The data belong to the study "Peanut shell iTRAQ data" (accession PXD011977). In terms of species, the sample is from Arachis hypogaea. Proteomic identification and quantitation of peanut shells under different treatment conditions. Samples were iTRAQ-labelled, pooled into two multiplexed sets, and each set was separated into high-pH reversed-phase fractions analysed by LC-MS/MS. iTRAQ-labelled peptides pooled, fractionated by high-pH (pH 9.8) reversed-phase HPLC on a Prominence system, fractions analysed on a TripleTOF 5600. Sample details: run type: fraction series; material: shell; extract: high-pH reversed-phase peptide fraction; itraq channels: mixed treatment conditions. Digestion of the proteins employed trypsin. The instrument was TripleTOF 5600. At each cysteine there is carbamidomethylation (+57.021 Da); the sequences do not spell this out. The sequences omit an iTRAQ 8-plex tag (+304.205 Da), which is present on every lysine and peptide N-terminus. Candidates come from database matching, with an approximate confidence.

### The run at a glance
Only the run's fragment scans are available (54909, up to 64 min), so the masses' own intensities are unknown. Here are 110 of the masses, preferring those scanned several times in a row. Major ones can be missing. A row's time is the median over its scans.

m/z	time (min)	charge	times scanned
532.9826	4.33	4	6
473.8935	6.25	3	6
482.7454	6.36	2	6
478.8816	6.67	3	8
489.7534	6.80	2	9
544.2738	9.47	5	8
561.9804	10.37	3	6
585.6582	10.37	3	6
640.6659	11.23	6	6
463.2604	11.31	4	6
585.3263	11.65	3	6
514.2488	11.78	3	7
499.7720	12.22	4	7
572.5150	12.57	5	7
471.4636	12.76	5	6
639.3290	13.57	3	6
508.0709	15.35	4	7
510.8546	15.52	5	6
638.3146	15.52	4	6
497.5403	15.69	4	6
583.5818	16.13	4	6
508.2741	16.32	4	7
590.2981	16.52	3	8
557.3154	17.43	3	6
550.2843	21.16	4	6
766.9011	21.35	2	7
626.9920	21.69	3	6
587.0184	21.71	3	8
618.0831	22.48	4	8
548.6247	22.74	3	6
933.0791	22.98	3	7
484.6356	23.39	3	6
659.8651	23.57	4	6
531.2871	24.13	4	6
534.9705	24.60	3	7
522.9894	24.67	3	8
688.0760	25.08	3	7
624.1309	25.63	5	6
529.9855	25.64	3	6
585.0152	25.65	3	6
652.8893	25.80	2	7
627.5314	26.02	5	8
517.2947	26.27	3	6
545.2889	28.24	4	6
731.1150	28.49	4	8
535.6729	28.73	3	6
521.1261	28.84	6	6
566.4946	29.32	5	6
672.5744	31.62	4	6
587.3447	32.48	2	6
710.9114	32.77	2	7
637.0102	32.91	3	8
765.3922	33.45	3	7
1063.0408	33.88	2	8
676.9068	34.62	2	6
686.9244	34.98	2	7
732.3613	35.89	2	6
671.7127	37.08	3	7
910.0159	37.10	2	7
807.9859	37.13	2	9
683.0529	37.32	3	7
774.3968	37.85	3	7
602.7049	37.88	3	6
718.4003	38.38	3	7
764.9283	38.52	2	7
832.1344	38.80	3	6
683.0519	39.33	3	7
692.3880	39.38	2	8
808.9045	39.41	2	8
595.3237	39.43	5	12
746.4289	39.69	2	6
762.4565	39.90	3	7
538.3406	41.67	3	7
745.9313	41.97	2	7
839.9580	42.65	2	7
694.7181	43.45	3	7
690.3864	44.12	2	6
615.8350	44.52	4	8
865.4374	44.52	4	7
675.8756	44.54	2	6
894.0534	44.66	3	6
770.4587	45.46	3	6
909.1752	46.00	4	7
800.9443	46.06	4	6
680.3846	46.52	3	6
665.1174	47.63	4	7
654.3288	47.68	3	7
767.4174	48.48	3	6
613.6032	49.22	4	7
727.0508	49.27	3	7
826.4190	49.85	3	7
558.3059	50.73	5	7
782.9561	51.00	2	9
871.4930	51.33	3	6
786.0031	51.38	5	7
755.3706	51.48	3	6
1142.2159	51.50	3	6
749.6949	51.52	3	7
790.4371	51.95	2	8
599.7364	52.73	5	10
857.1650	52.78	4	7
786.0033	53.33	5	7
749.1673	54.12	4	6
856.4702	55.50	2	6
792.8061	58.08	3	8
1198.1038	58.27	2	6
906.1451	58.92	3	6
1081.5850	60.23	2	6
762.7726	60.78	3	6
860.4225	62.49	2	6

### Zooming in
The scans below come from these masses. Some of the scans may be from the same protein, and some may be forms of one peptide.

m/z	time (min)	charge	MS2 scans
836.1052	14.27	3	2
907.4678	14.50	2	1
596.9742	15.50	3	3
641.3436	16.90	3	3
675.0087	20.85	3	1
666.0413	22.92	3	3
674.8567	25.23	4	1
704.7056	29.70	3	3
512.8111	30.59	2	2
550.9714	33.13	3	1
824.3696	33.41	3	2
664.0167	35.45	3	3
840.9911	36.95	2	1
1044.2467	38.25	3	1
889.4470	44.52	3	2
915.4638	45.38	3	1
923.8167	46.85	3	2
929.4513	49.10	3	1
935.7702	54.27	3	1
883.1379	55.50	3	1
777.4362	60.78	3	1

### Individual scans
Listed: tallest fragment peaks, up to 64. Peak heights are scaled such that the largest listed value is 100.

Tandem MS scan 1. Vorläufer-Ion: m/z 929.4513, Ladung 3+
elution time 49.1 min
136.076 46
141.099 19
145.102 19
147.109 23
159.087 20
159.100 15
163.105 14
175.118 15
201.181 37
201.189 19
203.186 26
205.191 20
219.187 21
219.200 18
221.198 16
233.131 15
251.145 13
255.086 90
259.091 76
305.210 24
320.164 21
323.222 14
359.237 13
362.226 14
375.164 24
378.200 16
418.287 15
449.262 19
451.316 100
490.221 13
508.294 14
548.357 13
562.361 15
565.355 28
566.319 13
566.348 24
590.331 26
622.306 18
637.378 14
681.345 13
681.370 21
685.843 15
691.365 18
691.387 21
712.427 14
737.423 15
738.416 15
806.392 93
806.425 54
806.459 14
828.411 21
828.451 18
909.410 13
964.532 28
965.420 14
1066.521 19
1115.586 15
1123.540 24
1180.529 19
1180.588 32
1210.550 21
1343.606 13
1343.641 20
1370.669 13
Best match: GSIEDPYNYLQSWTFN[+0.9840]N[+0.9840]K
Confidence in the match: high, 99%
Source protein: non-specific serine/threonine protein kinase (Ahy_A02g009929, A0A445EII2)
Ions assigned:
m/z 451.32: y1
m/z 806.43: b5
m/z 136.08: imm. Y
m/z 1180.59: b8
m/z 566.35: y2
m/z 691.39: b4
m/z 681.37: y3
m/z 1343.64: b9
m/z 1066.52: b7
m/z 449.26: b2
m/z 828.45: y4
m/z 562.36: b3
m/z 1115.59: y6

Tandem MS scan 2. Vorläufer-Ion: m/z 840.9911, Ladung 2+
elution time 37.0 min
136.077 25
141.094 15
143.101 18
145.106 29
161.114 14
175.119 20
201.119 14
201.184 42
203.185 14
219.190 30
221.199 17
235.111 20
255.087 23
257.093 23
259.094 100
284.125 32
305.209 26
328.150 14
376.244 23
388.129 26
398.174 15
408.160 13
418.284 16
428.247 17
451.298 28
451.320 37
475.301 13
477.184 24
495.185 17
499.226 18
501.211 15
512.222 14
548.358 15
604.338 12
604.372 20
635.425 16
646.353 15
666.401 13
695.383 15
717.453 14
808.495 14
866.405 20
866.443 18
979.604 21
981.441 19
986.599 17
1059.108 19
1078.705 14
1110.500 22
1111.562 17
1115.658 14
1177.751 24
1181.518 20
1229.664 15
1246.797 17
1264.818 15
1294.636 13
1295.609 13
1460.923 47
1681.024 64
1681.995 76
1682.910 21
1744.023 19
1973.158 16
Best match: not identified

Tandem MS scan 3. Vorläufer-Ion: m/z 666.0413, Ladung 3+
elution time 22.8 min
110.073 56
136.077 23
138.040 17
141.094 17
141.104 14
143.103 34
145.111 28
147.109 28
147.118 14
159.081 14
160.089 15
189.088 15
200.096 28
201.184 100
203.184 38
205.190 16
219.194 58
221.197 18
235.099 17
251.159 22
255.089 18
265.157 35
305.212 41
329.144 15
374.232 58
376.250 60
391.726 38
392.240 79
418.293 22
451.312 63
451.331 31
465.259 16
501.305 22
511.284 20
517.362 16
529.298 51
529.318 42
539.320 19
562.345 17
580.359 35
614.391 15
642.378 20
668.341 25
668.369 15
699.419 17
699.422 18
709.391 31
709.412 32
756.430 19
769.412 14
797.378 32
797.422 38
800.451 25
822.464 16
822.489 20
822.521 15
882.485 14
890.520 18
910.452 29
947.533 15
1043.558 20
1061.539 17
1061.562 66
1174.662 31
Best match: SHLGTFNLLEEK
Confidence in the match: high, 99%
Source protein: galactinol--sucrose galactosyltransferase (Ahy_B05g074508, A0A444YZ27)
Ions assigned:
m/z 392.24: b1
m/z 1061.56: b7
m/z 451.31: y1
m/z 110.07: imm. H
m/z 529.30: b2
m/z 305.21: intact tag
m/z 391.73: b5-H2O²⁺
m/z 265.16: b2²⁺
m/z 580.36: y2
m/z 709.41: y3
m/z 1174.66: b8
m/z 800.45: b5
m/z 501.31: a2
m/z 1043.56: b7-H2O
m/z 511.28: b2-H2O
m/z 822.49: y4
m/z 642.38: b3
m/z 699.42: b4
m/z 562.35: y2-H2O
m/z 465.26: b6-H2O²⁺
m/z 614.39: a3
m/z 947.53: b6

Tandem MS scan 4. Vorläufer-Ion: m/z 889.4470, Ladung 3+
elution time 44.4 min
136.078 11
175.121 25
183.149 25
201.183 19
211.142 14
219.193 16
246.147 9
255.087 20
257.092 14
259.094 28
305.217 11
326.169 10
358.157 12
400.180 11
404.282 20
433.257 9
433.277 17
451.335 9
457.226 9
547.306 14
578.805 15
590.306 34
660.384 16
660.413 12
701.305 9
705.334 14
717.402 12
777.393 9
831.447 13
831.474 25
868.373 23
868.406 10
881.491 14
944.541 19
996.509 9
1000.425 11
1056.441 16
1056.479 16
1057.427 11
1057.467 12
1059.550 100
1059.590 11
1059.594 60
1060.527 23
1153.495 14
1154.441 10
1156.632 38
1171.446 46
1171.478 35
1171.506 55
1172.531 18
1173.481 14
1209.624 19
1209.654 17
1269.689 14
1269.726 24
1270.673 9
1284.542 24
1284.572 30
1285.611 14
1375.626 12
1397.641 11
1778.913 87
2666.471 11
Best match: QNLGGGLDPLLLN[+0.9840]GMYDQGMVR
Confidence in the match: fairly high, 95%
Source protein: L-ascorbate peroxidase (Ahy_A08g040890, A0A445C0Z0)
Ions assigned:
m/z 1156.63: b9
m/z 1171.48: y10
m/z 590.31: y5
m/z 1284.57: y11
m/z 175.12: y1
m/z 831.47: b6
m/z 1269.73: b10
m/z 1060.53: y20²⁺
m/z 944.54: b7
m/z 433.28: b1
m/z 1056.48: y9
m/z 705.33: y6
m/z 1153.50: y10-H2O
m/z 547.31: b2
m/z 1059.59: b8
m/z 136.08: imm. Y
m/z 1397.64: y12
m/z 1154.44: y10-NH3
m/z 326.17: internal-LDP
m/z 868.41: y7

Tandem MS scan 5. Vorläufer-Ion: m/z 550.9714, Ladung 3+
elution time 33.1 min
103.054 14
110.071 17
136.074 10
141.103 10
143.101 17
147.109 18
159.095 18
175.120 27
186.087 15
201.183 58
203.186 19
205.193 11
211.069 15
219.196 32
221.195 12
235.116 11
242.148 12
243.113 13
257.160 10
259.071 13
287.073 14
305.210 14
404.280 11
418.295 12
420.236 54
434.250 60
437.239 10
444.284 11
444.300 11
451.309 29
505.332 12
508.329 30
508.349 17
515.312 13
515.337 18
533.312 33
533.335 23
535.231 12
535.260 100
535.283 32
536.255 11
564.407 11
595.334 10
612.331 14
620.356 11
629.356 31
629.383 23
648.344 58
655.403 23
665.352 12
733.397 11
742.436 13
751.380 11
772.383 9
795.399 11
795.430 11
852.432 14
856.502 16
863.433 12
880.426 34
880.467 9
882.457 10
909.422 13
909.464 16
Best match: DDLFNINAGIVR
Confidence in the match: high, 99%
Source protein: malate dehydrogenase (Ahy_B01g056877, A0A445AZS1)
Ions assigned:
m/z 535.26: b2
m/z 648.34: b3
m/z 420.24: b1
m/z 175.12: y1
m/z 629.38: y6
m/z 515.34: y5
m/z 856.50: y8
m/z 909.46: b5
m/z 795.43: b4
m/z 444.30: y4
m/z 620.36: a3
m/z 257.16: y2-NH3

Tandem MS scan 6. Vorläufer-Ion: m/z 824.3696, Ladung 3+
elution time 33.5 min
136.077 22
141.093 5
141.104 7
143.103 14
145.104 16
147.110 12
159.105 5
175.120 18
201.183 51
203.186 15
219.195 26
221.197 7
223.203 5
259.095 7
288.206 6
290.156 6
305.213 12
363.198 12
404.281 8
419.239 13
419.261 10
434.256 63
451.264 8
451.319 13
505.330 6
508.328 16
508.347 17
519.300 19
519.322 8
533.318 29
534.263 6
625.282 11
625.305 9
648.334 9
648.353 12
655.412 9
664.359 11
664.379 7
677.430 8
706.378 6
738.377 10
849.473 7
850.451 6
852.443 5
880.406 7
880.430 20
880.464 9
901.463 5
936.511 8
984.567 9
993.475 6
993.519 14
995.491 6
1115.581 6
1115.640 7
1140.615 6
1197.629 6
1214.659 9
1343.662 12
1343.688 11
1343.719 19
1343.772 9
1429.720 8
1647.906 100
Best match: NTWGSYDCSCSGDLLYIR
Confidence in the match: fairly high, 90%
Source protein: EGF-like domain-containing protein (Ahy_A09g042227, A0A445BF67)
Ions assigned:
m/z 136.08: imm. Y
m/z 175.12: y1
m/z 305.21: intact tag
m/z 419.26: b1
m/z 451.26: y3
m/z 677.43: y5
m/z 936.51: y8
m/z 849.47: y7
m/z 288.21: y2
m/z 850.45: b5
m/z 706.38: b3
m/z 995.49: b6-H2O

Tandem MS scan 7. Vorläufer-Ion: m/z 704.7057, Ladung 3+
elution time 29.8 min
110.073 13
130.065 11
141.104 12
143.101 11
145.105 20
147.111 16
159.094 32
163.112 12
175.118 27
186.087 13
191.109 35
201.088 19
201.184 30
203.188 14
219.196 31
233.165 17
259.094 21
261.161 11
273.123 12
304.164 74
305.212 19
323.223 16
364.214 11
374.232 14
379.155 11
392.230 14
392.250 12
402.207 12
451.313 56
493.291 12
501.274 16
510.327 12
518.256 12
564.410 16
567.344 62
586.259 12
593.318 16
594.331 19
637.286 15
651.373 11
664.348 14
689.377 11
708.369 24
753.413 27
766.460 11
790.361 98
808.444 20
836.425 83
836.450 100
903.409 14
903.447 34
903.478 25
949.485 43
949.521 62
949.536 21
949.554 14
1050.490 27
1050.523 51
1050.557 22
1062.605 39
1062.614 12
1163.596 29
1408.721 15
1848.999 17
Best match: STTGGQILFLSGQVDER
Confidence in the match: high, 99%
Source protein: Tr-type G domain-containing protein (Ahy_A03g010752, A0A445DNE3)
Ions assigned:
m/z 836.45: b6
m/z 790.36: y7
m/z 304.16: y2
m/z 949.52: b7
m/z 1050.52: y9
m/z 1062.61: b8
m/z 903.45: y8
m/z 1163.60: y10
m/z 175.12: y1
m/z 708.37: b5
m/z 808.44: a6
m/z 594.33: b3
m/z 305.21: intact tag
m/z 493.29: b2
m/z 518.26: y4
m/z 392.25: b1
m/z 651.37: b4

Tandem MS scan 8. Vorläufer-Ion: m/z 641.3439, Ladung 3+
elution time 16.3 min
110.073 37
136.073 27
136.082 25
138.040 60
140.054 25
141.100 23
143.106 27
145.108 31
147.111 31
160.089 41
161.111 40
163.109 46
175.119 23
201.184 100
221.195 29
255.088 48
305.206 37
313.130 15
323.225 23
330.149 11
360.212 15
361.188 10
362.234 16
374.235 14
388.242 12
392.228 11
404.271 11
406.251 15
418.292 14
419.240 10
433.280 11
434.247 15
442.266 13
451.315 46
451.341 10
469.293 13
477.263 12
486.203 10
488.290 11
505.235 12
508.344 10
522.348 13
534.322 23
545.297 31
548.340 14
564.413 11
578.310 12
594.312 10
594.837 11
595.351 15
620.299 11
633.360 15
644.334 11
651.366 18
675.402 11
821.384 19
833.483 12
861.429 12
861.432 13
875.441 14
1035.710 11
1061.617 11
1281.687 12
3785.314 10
Best match: unidentified

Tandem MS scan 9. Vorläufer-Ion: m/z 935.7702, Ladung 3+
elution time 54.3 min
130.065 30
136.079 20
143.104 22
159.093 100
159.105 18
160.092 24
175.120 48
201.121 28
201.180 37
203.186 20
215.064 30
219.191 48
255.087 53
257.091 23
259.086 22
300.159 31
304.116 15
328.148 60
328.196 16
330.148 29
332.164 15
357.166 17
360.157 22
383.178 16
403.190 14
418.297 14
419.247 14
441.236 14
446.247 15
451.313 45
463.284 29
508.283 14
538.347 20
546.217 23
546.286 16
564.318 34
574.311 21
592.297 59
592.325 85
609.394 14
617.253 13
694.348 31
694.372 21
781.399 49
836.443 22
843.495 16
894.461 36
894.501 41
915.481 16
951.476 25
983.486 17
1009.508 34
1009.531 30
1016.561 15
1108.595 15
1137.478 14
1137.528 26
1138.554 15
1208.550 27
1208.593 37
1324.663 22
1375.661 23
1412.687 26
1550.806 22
Best match: GTEPFDADAWSTDVDLSWYGIR
Confidence in the match: high, 99%
Source protein: Fungal lipase-type domain-containing protein (Ahy_B05g079566, A0A444ZA81)
Ions assigned:
m/z 159.09: imm. W
m/z 592.33: b3
m/z 781.40: y6
m/z 175.12: y1
m/z 894.50: y7
m/z 1208.59: b9
m/z 1009.51: y8
m/z 564.32: a3
m/z 463.28: b2
m/z 1137.53: b8
m/z 951.48: b6
m/z 360.16: internal-PFD
m/z 1324.66: y11
m/z 836.44: b5
m/z 574.31: b3-H2O
m/z 694.37: y5
m/z 328.20: y3-NH3
m/z 546.29: y9-NH3²⁺
m/z 304.12: internal-STD
m/z 1108.60: y9
m/z 508.28: y4

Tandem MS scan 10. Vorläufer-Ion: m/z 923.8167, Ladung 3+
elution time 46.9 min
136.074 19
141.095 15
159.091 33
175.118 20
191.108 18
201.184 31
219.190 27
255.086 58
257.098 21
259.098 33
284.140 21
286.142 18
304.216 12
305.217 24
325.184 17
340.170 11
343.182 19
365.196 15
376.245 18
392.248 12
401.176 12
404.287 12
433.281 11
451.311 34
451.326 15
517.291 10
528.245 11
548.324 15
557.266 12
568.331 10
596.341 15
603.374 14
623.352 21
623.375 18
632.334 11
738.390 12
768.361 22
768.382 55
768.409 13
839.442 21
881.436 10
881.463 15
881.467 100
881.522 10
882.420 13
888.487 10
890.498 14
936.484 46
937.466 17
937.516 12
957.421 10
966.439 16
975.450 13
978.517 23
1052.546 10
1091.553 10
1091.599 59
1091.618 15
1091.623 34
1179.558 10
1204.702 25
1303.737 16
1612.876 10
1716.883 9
Best match: AGYGDLPIIVGEVGWPTDGDK picked at isotope +2
Confidence in the match: high, 99%
Source protein: glucan endo-1,3-beta-D-glucosidase (Ahy_A06g029281, A0A445CSY3)
Ions assigned:
m/z 881.47: b6
m/z 1091.60: b8
m/z 768.38: b5
m/z 936.48: y6
m/z 451.31: y1
m/z 159.09: imm. W
m/z 1204.70: b9
m/z 978.52: b7
m/z 284.14: internal-WP
m/z 839.44: y5
m/z 136.07: imm. Y
m/z 623.38: y3
m/z 376.25: b1
m/z 1303.74: b10
m/z 548.32: y2-H2O
m/z 596.34: b3
m/z 738.39: y4
m/z 568.33: a3

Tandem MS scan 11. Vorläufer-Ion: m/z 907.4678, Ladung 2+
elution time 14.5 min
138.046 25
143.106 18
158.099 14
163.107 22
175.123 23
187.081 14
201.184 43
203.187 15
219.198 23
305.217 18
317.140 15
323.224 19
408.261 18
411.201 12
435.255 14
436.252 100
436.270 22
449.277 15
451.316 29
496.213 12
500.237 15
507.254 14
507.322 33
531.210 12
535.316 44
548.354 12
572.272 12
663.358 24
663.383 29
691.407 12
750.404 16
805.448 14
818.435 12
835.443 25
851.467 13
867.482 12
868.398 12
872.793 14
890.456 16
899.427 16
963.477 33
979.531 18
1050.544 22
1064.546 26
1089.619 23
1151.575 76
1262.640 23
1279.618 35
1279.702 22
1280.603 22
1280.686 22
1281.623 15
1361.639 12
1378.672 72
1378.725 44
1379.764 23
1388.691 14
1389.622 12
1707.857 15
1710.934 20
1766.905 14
Best match: MVQSTGAANAQYLR
Confidence in the match: high, 99%
Source protein: ABC-type xenobiotic transporter (Ahy_A10g051313, A0A445BCC1)
Ions assigned:
m/z 436.25: b1
m/z 1151.58: y11
m/z 1378.73: y13
m/z 535.32: b2
m/z 1279.62: y12
m/z 507.32: a2
m/z 663.38: b3
m/z 1064.55: y10
m/z 835.44: y7
m/z 1050.54: b8
m/z 408.26: a1
m/z 979.53: b7
m/z 750.40: b4
m/z 890.46: b6-H2O
m/z 851.47: b5

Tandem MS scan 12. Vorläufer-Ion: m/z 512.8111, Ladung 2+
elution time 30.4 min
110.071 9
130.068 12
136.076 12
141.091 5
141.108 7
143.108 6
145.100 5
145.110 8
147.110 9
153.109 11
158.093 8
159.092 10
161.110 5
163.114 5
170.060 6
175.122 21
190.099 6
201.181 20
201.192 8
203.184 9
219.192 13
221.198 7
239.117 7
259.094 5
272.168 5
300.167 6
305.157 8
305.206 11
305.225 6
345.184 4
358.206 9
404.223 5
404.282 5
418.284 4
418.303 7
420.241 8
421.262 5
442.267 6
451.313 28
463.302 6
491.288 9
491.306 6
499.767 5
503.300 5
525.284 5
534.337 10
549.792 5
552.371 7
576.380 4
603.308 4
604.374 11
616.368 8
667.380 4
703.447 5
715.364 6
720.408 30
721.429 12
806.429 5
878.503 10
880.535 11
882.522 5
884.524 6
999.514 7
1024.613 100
Best match: unknown

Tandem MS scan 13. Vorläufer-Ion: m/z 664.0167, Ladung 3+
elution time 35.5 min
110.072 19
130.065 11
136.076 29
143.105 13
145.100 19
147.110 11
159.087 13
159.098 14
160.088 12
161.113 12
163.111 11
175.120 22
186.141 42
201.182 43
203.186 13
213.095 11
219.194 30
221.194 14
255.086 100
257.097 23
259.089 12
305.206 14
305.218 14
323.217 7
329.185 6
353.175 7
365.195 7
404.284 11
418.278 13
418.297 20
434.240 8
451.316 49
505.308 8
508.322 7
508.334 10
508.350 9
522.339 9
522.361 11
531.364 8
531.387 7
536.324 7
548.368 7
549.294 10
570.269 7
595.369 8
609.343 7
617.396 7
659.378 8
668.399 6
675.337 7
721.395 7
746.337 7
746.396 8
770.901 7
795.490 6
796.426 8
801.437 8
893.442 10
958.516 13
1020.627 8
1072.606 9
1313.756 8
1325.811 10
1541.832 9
Best match: unassigned

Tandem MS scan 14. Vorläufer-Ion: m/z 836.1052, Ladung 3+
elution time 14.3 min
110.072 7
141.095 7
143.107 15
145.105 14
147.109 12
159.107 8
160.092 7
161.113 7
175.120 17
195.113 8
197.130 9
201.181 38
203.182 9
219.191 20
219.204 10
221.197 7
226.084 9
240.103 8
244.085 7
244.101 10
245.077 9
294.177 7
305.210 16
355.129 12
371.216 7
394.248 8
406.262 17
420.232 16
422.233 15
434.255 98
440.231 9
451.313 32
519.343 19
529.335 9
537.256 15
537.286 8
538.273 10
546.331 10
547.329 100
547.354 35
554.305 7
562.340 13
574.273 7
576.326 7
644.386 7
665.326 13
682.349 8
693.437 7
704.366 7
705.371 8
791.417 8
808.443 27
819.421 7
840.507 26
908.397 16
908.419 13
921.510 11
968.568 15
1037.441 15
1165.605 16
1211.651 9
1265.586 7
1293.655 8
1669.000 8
Best match: EIPPVQDQQDELDNQK picked at isotope +2
Confidence in the match: high, 99%
Source protein: Tr-type G domain-containing protein (Ahy_A03g010752, A0A445DNE3)
Ions assigned:
m/z 547.33: b2
m/z 434.26: b1
m/z 451.31: y1
m/z 808.44: y4
m/z 840.51: b5
m/z 519.34: a2
m/z 406.26: a1
m/z 305.21: intact tag
m/z 1165.61: y7
m/z 968.57: b6
m/z 562.34: y2-NH3
m/z 665.33: internal-PPVQDQ
m/z 921.51: y5
m/z 529.34: b2-H2O
m/z 245.08: internal-DE
m/z 1211.65: b8
m/z 1293.66: y8
m/z 195.11: internal-PP
m/z 791.42: y4-NH3
m/z 644.39: b3
m/z 294.18: internal-PPV

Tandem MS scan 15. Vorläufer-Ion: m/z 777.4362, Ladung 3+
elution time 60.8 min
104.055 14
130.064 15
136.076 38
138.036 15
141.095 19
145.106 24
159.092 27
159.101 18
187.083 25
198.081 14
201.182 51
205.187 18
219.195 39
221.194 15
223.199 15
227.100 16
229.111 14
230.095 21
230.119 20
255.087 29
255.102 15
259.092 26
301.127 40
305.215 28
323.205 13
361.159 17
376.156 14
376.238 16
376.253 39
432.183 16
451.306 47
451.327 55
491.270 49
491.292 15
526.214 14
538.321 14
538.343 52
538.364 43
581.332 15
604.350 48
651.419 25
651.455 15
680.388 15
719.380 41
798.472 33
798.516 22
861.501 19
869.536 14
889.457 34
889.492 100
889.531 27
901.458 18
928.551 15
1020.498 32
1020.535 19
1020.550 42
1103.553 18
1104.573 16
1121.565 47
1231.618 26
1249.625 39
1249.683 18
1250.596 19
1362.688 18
Best match: ADIN[+0.9840]GLMTQIVAFLSK
Confidence in the match: high, 99%
Source protein: glucan endo-1,3-beta-D-glucosidase (Ahy_A06g029281, A0A445CSY3)
Ions assigned:
m/z 889.49: b6
m/z 451.33: y1
m/z 538.34: y2
m/z 491.27: b2
m/z 604.35: b3
m/z 1121.57: b8
m/z 719.38: b4
m/z 376.25: b1
m/z 1249.63: b9
m/z 1231.62: b9-H2O
m/z 651.42: y3
m/z 798.52: y4
m/z 1020.54: b7
m/z 1362.69: b10
m/z 1103.55: b8-H2O
m/z 1104.57: b8-NH3
m/z 869.54: y5
m/z 104.06: imm. M

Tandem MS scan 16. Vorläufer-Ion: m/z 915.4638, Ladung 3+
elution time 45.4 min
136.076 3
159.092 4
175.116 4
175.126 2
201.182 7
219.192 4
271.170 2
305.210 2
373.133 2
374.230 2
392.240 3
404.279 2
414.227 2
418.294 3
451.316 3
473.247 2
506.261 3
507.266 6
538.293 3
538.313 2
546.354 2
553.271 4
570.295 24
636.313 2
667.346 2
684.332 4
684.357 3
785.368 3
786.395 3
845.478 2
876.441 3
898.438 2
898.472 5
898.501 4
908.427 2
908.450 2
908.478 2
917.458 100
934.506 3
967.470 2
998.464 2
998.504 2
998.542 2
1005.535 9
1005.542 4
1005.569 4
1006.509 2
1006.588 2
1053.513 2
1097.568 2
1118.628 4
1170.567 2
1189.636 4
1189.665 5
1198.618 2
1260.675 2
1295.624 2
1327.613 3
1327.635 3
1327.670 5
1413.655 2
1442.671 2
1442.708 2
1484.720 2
Best match: IQESTAALAAADDWVLTNPPSNR
Confidence in the match: high, 99%
Source protein: Exocyst component Exo84 C-terminal domain-containing protein (Ahy_A04g021643, A0A445DLH5)
Ions assigned:
m/z 570.30: y5
m/z 898.47: y8
m/z 1189.67: b9
m/z 159.09: imm. W
m/z 175.12: y1
m/z 1005.54: b7
m/z 684.33: y6
m/z 553.27: y5-NH3
m/z 1118.63: b8
m/z 934.51: b6
m/z 418.29: b1
m/z 473.25: y4
m/z 546.35: b2
m/z 1484.72: y13
m/z 373.13: internal-AADD
m/z 1413.66: y12
m/z 845.48: b5-H2O
m/z 305.21: intact tag

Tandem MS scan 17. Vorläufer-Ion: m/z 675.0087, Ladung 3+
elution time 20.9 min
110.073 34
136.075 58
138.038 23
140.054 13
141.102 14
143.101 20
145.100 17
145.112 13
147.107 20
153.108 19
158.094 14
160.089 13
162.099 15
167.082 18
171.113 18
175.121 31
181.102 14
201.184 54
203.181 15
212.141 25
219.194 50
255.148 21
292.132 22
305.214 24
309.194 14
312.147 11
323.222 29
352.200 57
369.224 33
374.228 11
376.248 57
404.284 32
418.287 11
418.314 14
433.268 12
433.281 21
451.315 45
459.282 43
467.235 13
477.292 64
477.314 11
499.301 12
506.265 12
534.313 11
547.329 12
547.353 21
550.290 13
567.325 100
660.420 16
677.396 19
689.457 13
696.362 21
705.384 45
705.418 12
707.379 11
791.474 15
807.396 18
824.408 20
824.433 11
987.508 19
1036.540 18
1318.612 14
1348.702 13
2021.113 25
Best match: ATPMPSFYQEPTPPR
Confidence in the match: high, 99%
Source protein: L-ascorbate peroxidase (Ahy_A08g040890, A0A445C0Z0)
Ions assigned:
m/z 567.33: y5
m/z 477.29: b2
m/z 136.08: imm. Y
m/z 352.20: y3-NH3
m/z 376.25: b1
m/z 705.38: b4
m/z 459.28: b2-H2O
m/z 369.22: y3
m/z 175.12: y1
m/z 305.21: intact tag
m/z 696.36: y6
m/z 255.15: y2-NH3
m/z 824.41: y14²⁺
m/z 677.40: a4
m/z 987.51: y8
m/z 1036.54: b7
m/z 807.40: y7-NH3
m/z 158.09: y1-NH3
m/z 550.29: y5-NH3
m/z 824.43: y7

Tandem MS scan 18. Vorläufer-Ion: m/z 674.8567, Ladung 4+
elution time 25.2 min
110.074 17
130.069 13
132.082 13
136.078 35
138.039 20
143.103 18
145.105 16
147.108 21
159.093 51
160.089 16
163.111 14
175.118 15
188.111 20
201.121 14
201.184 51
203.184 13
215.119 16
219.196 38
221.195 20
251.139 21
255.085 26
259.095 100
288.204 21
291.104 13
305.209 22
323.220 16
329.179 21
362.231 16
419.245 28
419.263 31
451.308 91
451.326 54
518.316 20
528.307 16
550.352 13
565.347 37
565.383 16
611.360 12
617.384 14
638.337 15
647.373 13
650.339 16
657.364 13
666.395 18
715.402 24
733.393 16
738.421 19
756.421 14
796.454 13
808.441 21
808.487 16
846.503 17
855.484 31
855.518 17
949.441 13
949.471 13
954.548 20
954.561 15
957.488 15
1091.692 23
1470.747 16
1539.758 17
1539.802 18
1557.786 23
Best match: NHTVVVTEDGNSLAFGWNK
Confidence in the match: high, 99%
Source protein: RCC1-like domain-containing protein (Ahy_A08g037615, A0A445BRB1)
Ions assigned:
m/z 451.33: y1
m/z 159.09: imm. W
m/z 565.35: y2
m/z 855.48: b5
m/z 419.26: b1
m/z 419.25: b5-H2O²⁺
m/z 1557.79: b12
m/z 305.21: intact tag
m/z 808.44: y4
m/z 329.18: b3²⁺
m/z 738.42: b4-H2O
m/z 1539.76: b12-H2O
m/z 110.07: imm. H
m/z 528.31: b7²⁺
m/z 1470.75: b11
m/z 650.34: b9²⁺
m/z 954.56: b6
m/z 756.42: b4
m/z 657.36: b3

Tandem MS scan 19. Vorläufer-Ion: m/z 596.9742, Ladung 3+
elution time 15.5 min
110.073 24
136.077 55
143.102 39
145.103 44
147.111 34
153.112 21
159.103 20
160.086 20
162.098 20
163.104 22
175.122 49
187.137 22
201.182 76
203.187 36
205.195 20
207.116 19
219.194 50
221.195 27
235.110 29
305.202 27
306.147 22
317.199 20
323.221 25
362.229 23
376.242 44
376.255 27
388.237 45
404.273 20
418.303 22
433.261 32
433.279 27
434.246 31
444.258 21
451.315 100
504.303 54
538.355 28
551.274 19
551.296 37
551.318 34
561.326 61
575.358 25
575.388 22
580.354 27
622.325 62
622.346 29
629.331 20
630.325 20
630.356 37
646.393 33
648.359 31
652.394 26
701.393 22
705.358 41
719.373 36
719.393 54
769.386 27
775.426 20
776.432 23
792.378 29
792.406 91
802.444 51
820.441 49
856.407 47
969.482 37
Best match: AGAGSATLSM[+15.9949]AYAAAR
Confidence in the match: high, 99%
Source protein: malate dehydrogenase (Ahy_B01g056877, A0A445AZS1)
Ions assigned:
m/z 792.41: y8-CH4SO
m/z 622.33: y6
m/z 561.33: b4
m/z 136.08: imm. Y
m/z 504.30: b3
m/z 719.39: b6
m/z 802.44: b7-H2O
m/z 820.44: b7
m/z 175.12: y1
m/z 856.41: y8
m/z 388.24: y4
m/z 630.36: b5-H2O
m/z 551.30: y5
m/z 969.48: y9
m/z 648.36: b5
m/z 376.26: b1
m/z 433.28: b2
m/z 701.39: b6-H2O
m/z 306.15: internal-AYA
m/z 159.10: y3²⁺
m/z 317.20: y3

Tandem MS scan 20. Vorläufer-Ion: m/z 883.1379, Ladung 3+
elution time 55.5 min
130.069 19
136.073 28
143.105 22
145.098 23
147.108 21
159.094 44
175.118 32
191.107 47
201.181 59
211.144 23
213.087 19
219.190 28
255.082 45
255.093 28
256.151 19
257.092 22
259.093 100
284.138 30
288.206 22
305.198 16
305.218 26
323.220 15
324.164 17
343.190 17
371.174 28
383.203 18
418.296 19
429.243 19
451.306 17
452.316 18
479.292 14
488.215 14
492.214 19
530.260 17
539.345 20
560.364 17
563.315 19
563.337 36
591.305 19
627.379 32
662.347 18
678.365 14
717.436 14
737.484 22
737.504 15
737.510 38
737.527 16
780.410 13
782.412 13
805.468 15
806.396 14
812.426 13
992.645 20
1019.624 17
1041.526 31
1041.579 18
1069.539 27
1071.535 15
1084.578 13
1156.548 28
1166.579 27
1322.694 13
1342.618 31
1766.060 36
Best match: KPWVWWDYVTDFQIR
Confidence in the match: high, 99%
Source protein: EGF-like domain-containing protein (Ahy_A09g042227, A0A445BF67)
Ions assigned:
m/z 159.09: imm. W
m/z 737.51: b1
m/z 563.34: y4
m/z 175.12: y1
m/z 1041.53: y8
m/z 1342.62: y10
m/z 1156.55: y9
m/z 288.21: y2
m/z 992.65: a3
m/z 383.20: internal-PWV
m/z 560.36: b4²⁺
m/z 678.37: y5

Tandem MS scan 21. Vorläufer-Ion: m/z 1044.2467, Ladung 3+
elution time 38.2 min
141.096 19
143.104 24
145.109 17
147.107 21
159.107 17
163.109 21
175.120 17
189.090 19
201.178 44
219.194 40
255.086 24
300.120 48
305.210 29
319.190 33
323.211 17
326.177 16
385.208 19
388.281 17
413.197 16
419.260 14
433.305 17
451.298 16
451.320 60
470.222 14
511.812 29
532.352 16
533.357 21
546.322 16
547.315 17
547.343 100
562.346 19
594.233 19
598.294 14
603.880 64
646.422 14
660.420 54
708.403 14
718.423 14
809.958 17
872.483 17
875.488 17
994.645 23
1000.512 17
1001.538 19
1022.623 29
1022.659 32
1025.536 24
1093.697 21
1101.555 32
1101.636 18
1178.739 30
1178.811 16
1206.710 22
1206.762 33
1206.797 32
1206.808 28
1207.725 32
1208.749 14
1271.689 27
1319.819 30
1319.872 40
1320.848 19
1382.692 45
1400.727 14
Best match: KGVEALIPSDLQGLTEYEQK
Confidence in the match: fairly high, 90%
Source protein: malate dehydrogenase (Ahy_B01g056877, A0A445AZS1)
Ions assigned:
m/z 547.34: b5²⁺
m/z 603.88: b6²⁺
m/z 451.32: y1
m/z 660.42: b7²⁺
m/z 300.12: internal-PSD
m/z 1382.69: y9-NH3
m/z 1319.87: b7
m/z 1206.76: b6
m/z 1101.56: y6
m/z 1022.66: b4
m/z 305.21: intact tag
m/z 1271.69: y8
m/z 994.65: a4
m/z 1093.70: b5
m/z 562.35: y2-NH3
m/z 433.31: y1-H2O
m/z 1000.51: y5

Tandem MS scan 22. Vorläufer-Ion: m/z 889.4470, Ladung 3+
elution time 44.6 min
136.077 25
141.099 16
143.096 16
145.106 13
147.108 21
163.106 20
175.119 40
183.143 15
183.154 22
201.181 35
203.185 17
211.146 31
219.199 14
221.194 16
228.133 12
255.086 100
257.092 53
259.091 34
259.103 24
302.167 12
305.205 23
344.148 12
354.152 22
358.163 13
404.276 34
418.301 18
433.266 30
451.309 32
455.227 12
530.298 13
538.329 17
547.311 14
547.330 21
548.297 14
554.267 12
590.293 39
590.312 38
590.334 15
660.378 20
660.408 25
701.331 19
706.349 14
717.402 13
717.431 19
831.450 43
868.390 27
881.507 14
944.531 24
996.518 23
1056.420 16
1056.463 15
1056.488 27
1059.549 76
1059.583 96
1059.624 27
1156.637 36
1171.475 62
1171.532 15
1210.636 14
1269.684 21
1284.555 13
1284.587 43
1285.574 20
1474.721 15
Same precursor as scan 4 and at about the same time. Recurring here: that scan's b8, b9, y1, y5, y7, y9, y10 and y11.
Best match: QNLGGGLDPLLLN[+0.9840]GMYDQGMVR
Confidence in the match: high, 99%
Source protein: L-ascorbate peroxidase (Ahy_A08g040890, A0A445C0Z0)
Ions assigned:
m/z 1059.58: b8
m/z 1171.48: y10
m/z 1284.59: y11
m/z 831.45: b6
m/z 175.12: y1
m/z 590.31: y5
m/z 1156.64: b9
m/z 433.27: b1
m/z 868.39: y7
m/z 136.08: imm. Y
m/z 660.41: b3
m/z 944.53: b7
m/z 717.43: b4
m/z 1056.46: y9
m/z 547.31: b2
m/z 530.30: b2-NH3
m/z 228.13: internal-LGG

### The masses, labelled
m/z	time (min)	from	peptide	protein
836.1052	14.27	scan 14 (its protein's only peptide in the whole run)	EIPPVQDQQDELDNQK picked at isotope +2	Tr-type G domain-containing protein (A0A445DNE3) (rests on one peptide)
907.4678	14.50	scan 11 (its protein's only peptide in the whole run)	MVQSTGAANAQYLR	ABC-type xenobiotic transporter (A0A445BCC1) (rests on one peptide)
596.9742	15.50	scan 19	AGAGSATLSM[+15.9949]AYAAAR	malate dehydrogenase (A0A445AZS1)
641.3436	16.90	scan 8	unknown	-
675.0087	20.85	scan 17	ATPMPSFYQEPTPPR	L-ascorbate peroxidase (A0A445C0Z0)
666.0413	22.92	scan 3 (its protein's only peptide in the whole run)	SHLGTFNLLEEK	galactinol--sucrose galactosyltransferase (A0A444YZ27) (rests on one peptide)
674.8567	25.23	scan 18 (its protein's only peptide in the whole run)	NHTVVVTEDGNSLAFGWNK	RCC1-like domain-containing protein (A0A445BRB1) (rests on one peptide)
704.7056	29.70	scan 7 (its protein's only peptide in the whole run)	STTGGQILFLSGQVDER	Tr-type G domain-containing protein (A0A445DNE3) (rests on one peptide)
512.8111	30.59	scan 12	unknown	-
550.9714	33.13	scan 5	DDLFNINAGIVR	malate dehydrogenase (A0A445AZS1)
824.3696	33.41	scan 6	NTWGSYDCSCSGDLLYIR	EGF-like domain-containing protein (A0A445BF67)
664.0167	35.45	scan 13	unknown	-
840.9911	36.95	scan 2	unknown	-
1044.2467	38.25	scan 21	KGVEALIPSDLQGLTEYEQK	malate dehydrogenase (A0A445AZS1)
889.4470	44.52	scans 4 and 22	QNLGGGLDPLLLN[+0.9840]GMYDQGMVR	L-ascorbate peroxidase (A0A445C0Z0)
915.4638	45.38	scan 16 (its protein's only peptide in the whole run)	IQESTAALAAADDWVLTNPPSNR	Exocyst component Exo84 C-terminal domain-containing protein (A0A445DLH5) (rests on one peptide)
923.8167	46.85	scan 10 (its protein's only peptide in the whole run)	AGYGDLPIIVGEVGWPTDGDK picked at isotope +2	glucan endo-1,3-beta-D-glucosidase (A0A445CSY3) (rests on one peptide)
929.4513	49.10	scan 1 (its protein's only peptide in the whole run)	GSIEDPYNYLQSWTFN[+0.9840]N[+0.9840]K	non-specific serine/threonine protein kinase (A0A445EII2) (rests on one peptide)
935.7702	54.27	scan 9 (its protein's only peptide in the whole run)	GTEPFDADAWSTDVDLSWYGIR	Fungal lipase-type domain-containing protein (A0A444ZA81) (rests on one peptide)
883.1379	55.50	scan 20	KPWVWWDYVTDFQIR	EGF-like domain-containing protein (A0A445BF67)
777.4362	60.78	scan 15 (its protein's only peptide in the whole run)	ADIN[+0.9840]GLMTQIVAFLSK	glucan endo-1,3-beta-D-glucosidase (A0A445CSY3) (rests on one peptide)

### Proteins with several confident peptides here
- Scans 4, 17 and 22: 2 peptides of L-ascorbate peroxidase (Ahy_A08g040890, A0A445C0Z0). These scans cover residues 514-535 and 1517-1531 of its 1738 residues.
- Scans 5, 19 and 21: 3 peptides of malate dehydrogenase (Ahy_B01g056877, A0A445AZS1). These scans cover residues 180-191, 311-326 and 366-385 of its 412 residues.
- Scans 6 and 20: 2 peptides of EGF-like domain-containing protein (Ahy_A09g042227, A0A445BF67). These scans cover residues 300-314 and 559-576 of its 652 residues.
- Scans 7 and 14: 2 peptides of Tr-type G domain-containing protein (Ahy_A03g010752, A0A445DNE3). These scans cover residues 70-85 and 101-117 of its 792 residues.
- Scans 10 and 15: 2 peptides of glucan endo-1,3-beta-D-glucosidase (Ahy_A06g029281, A0A445CSY3). These scans cover residues 187-202 and 262-282 of its 487 residues.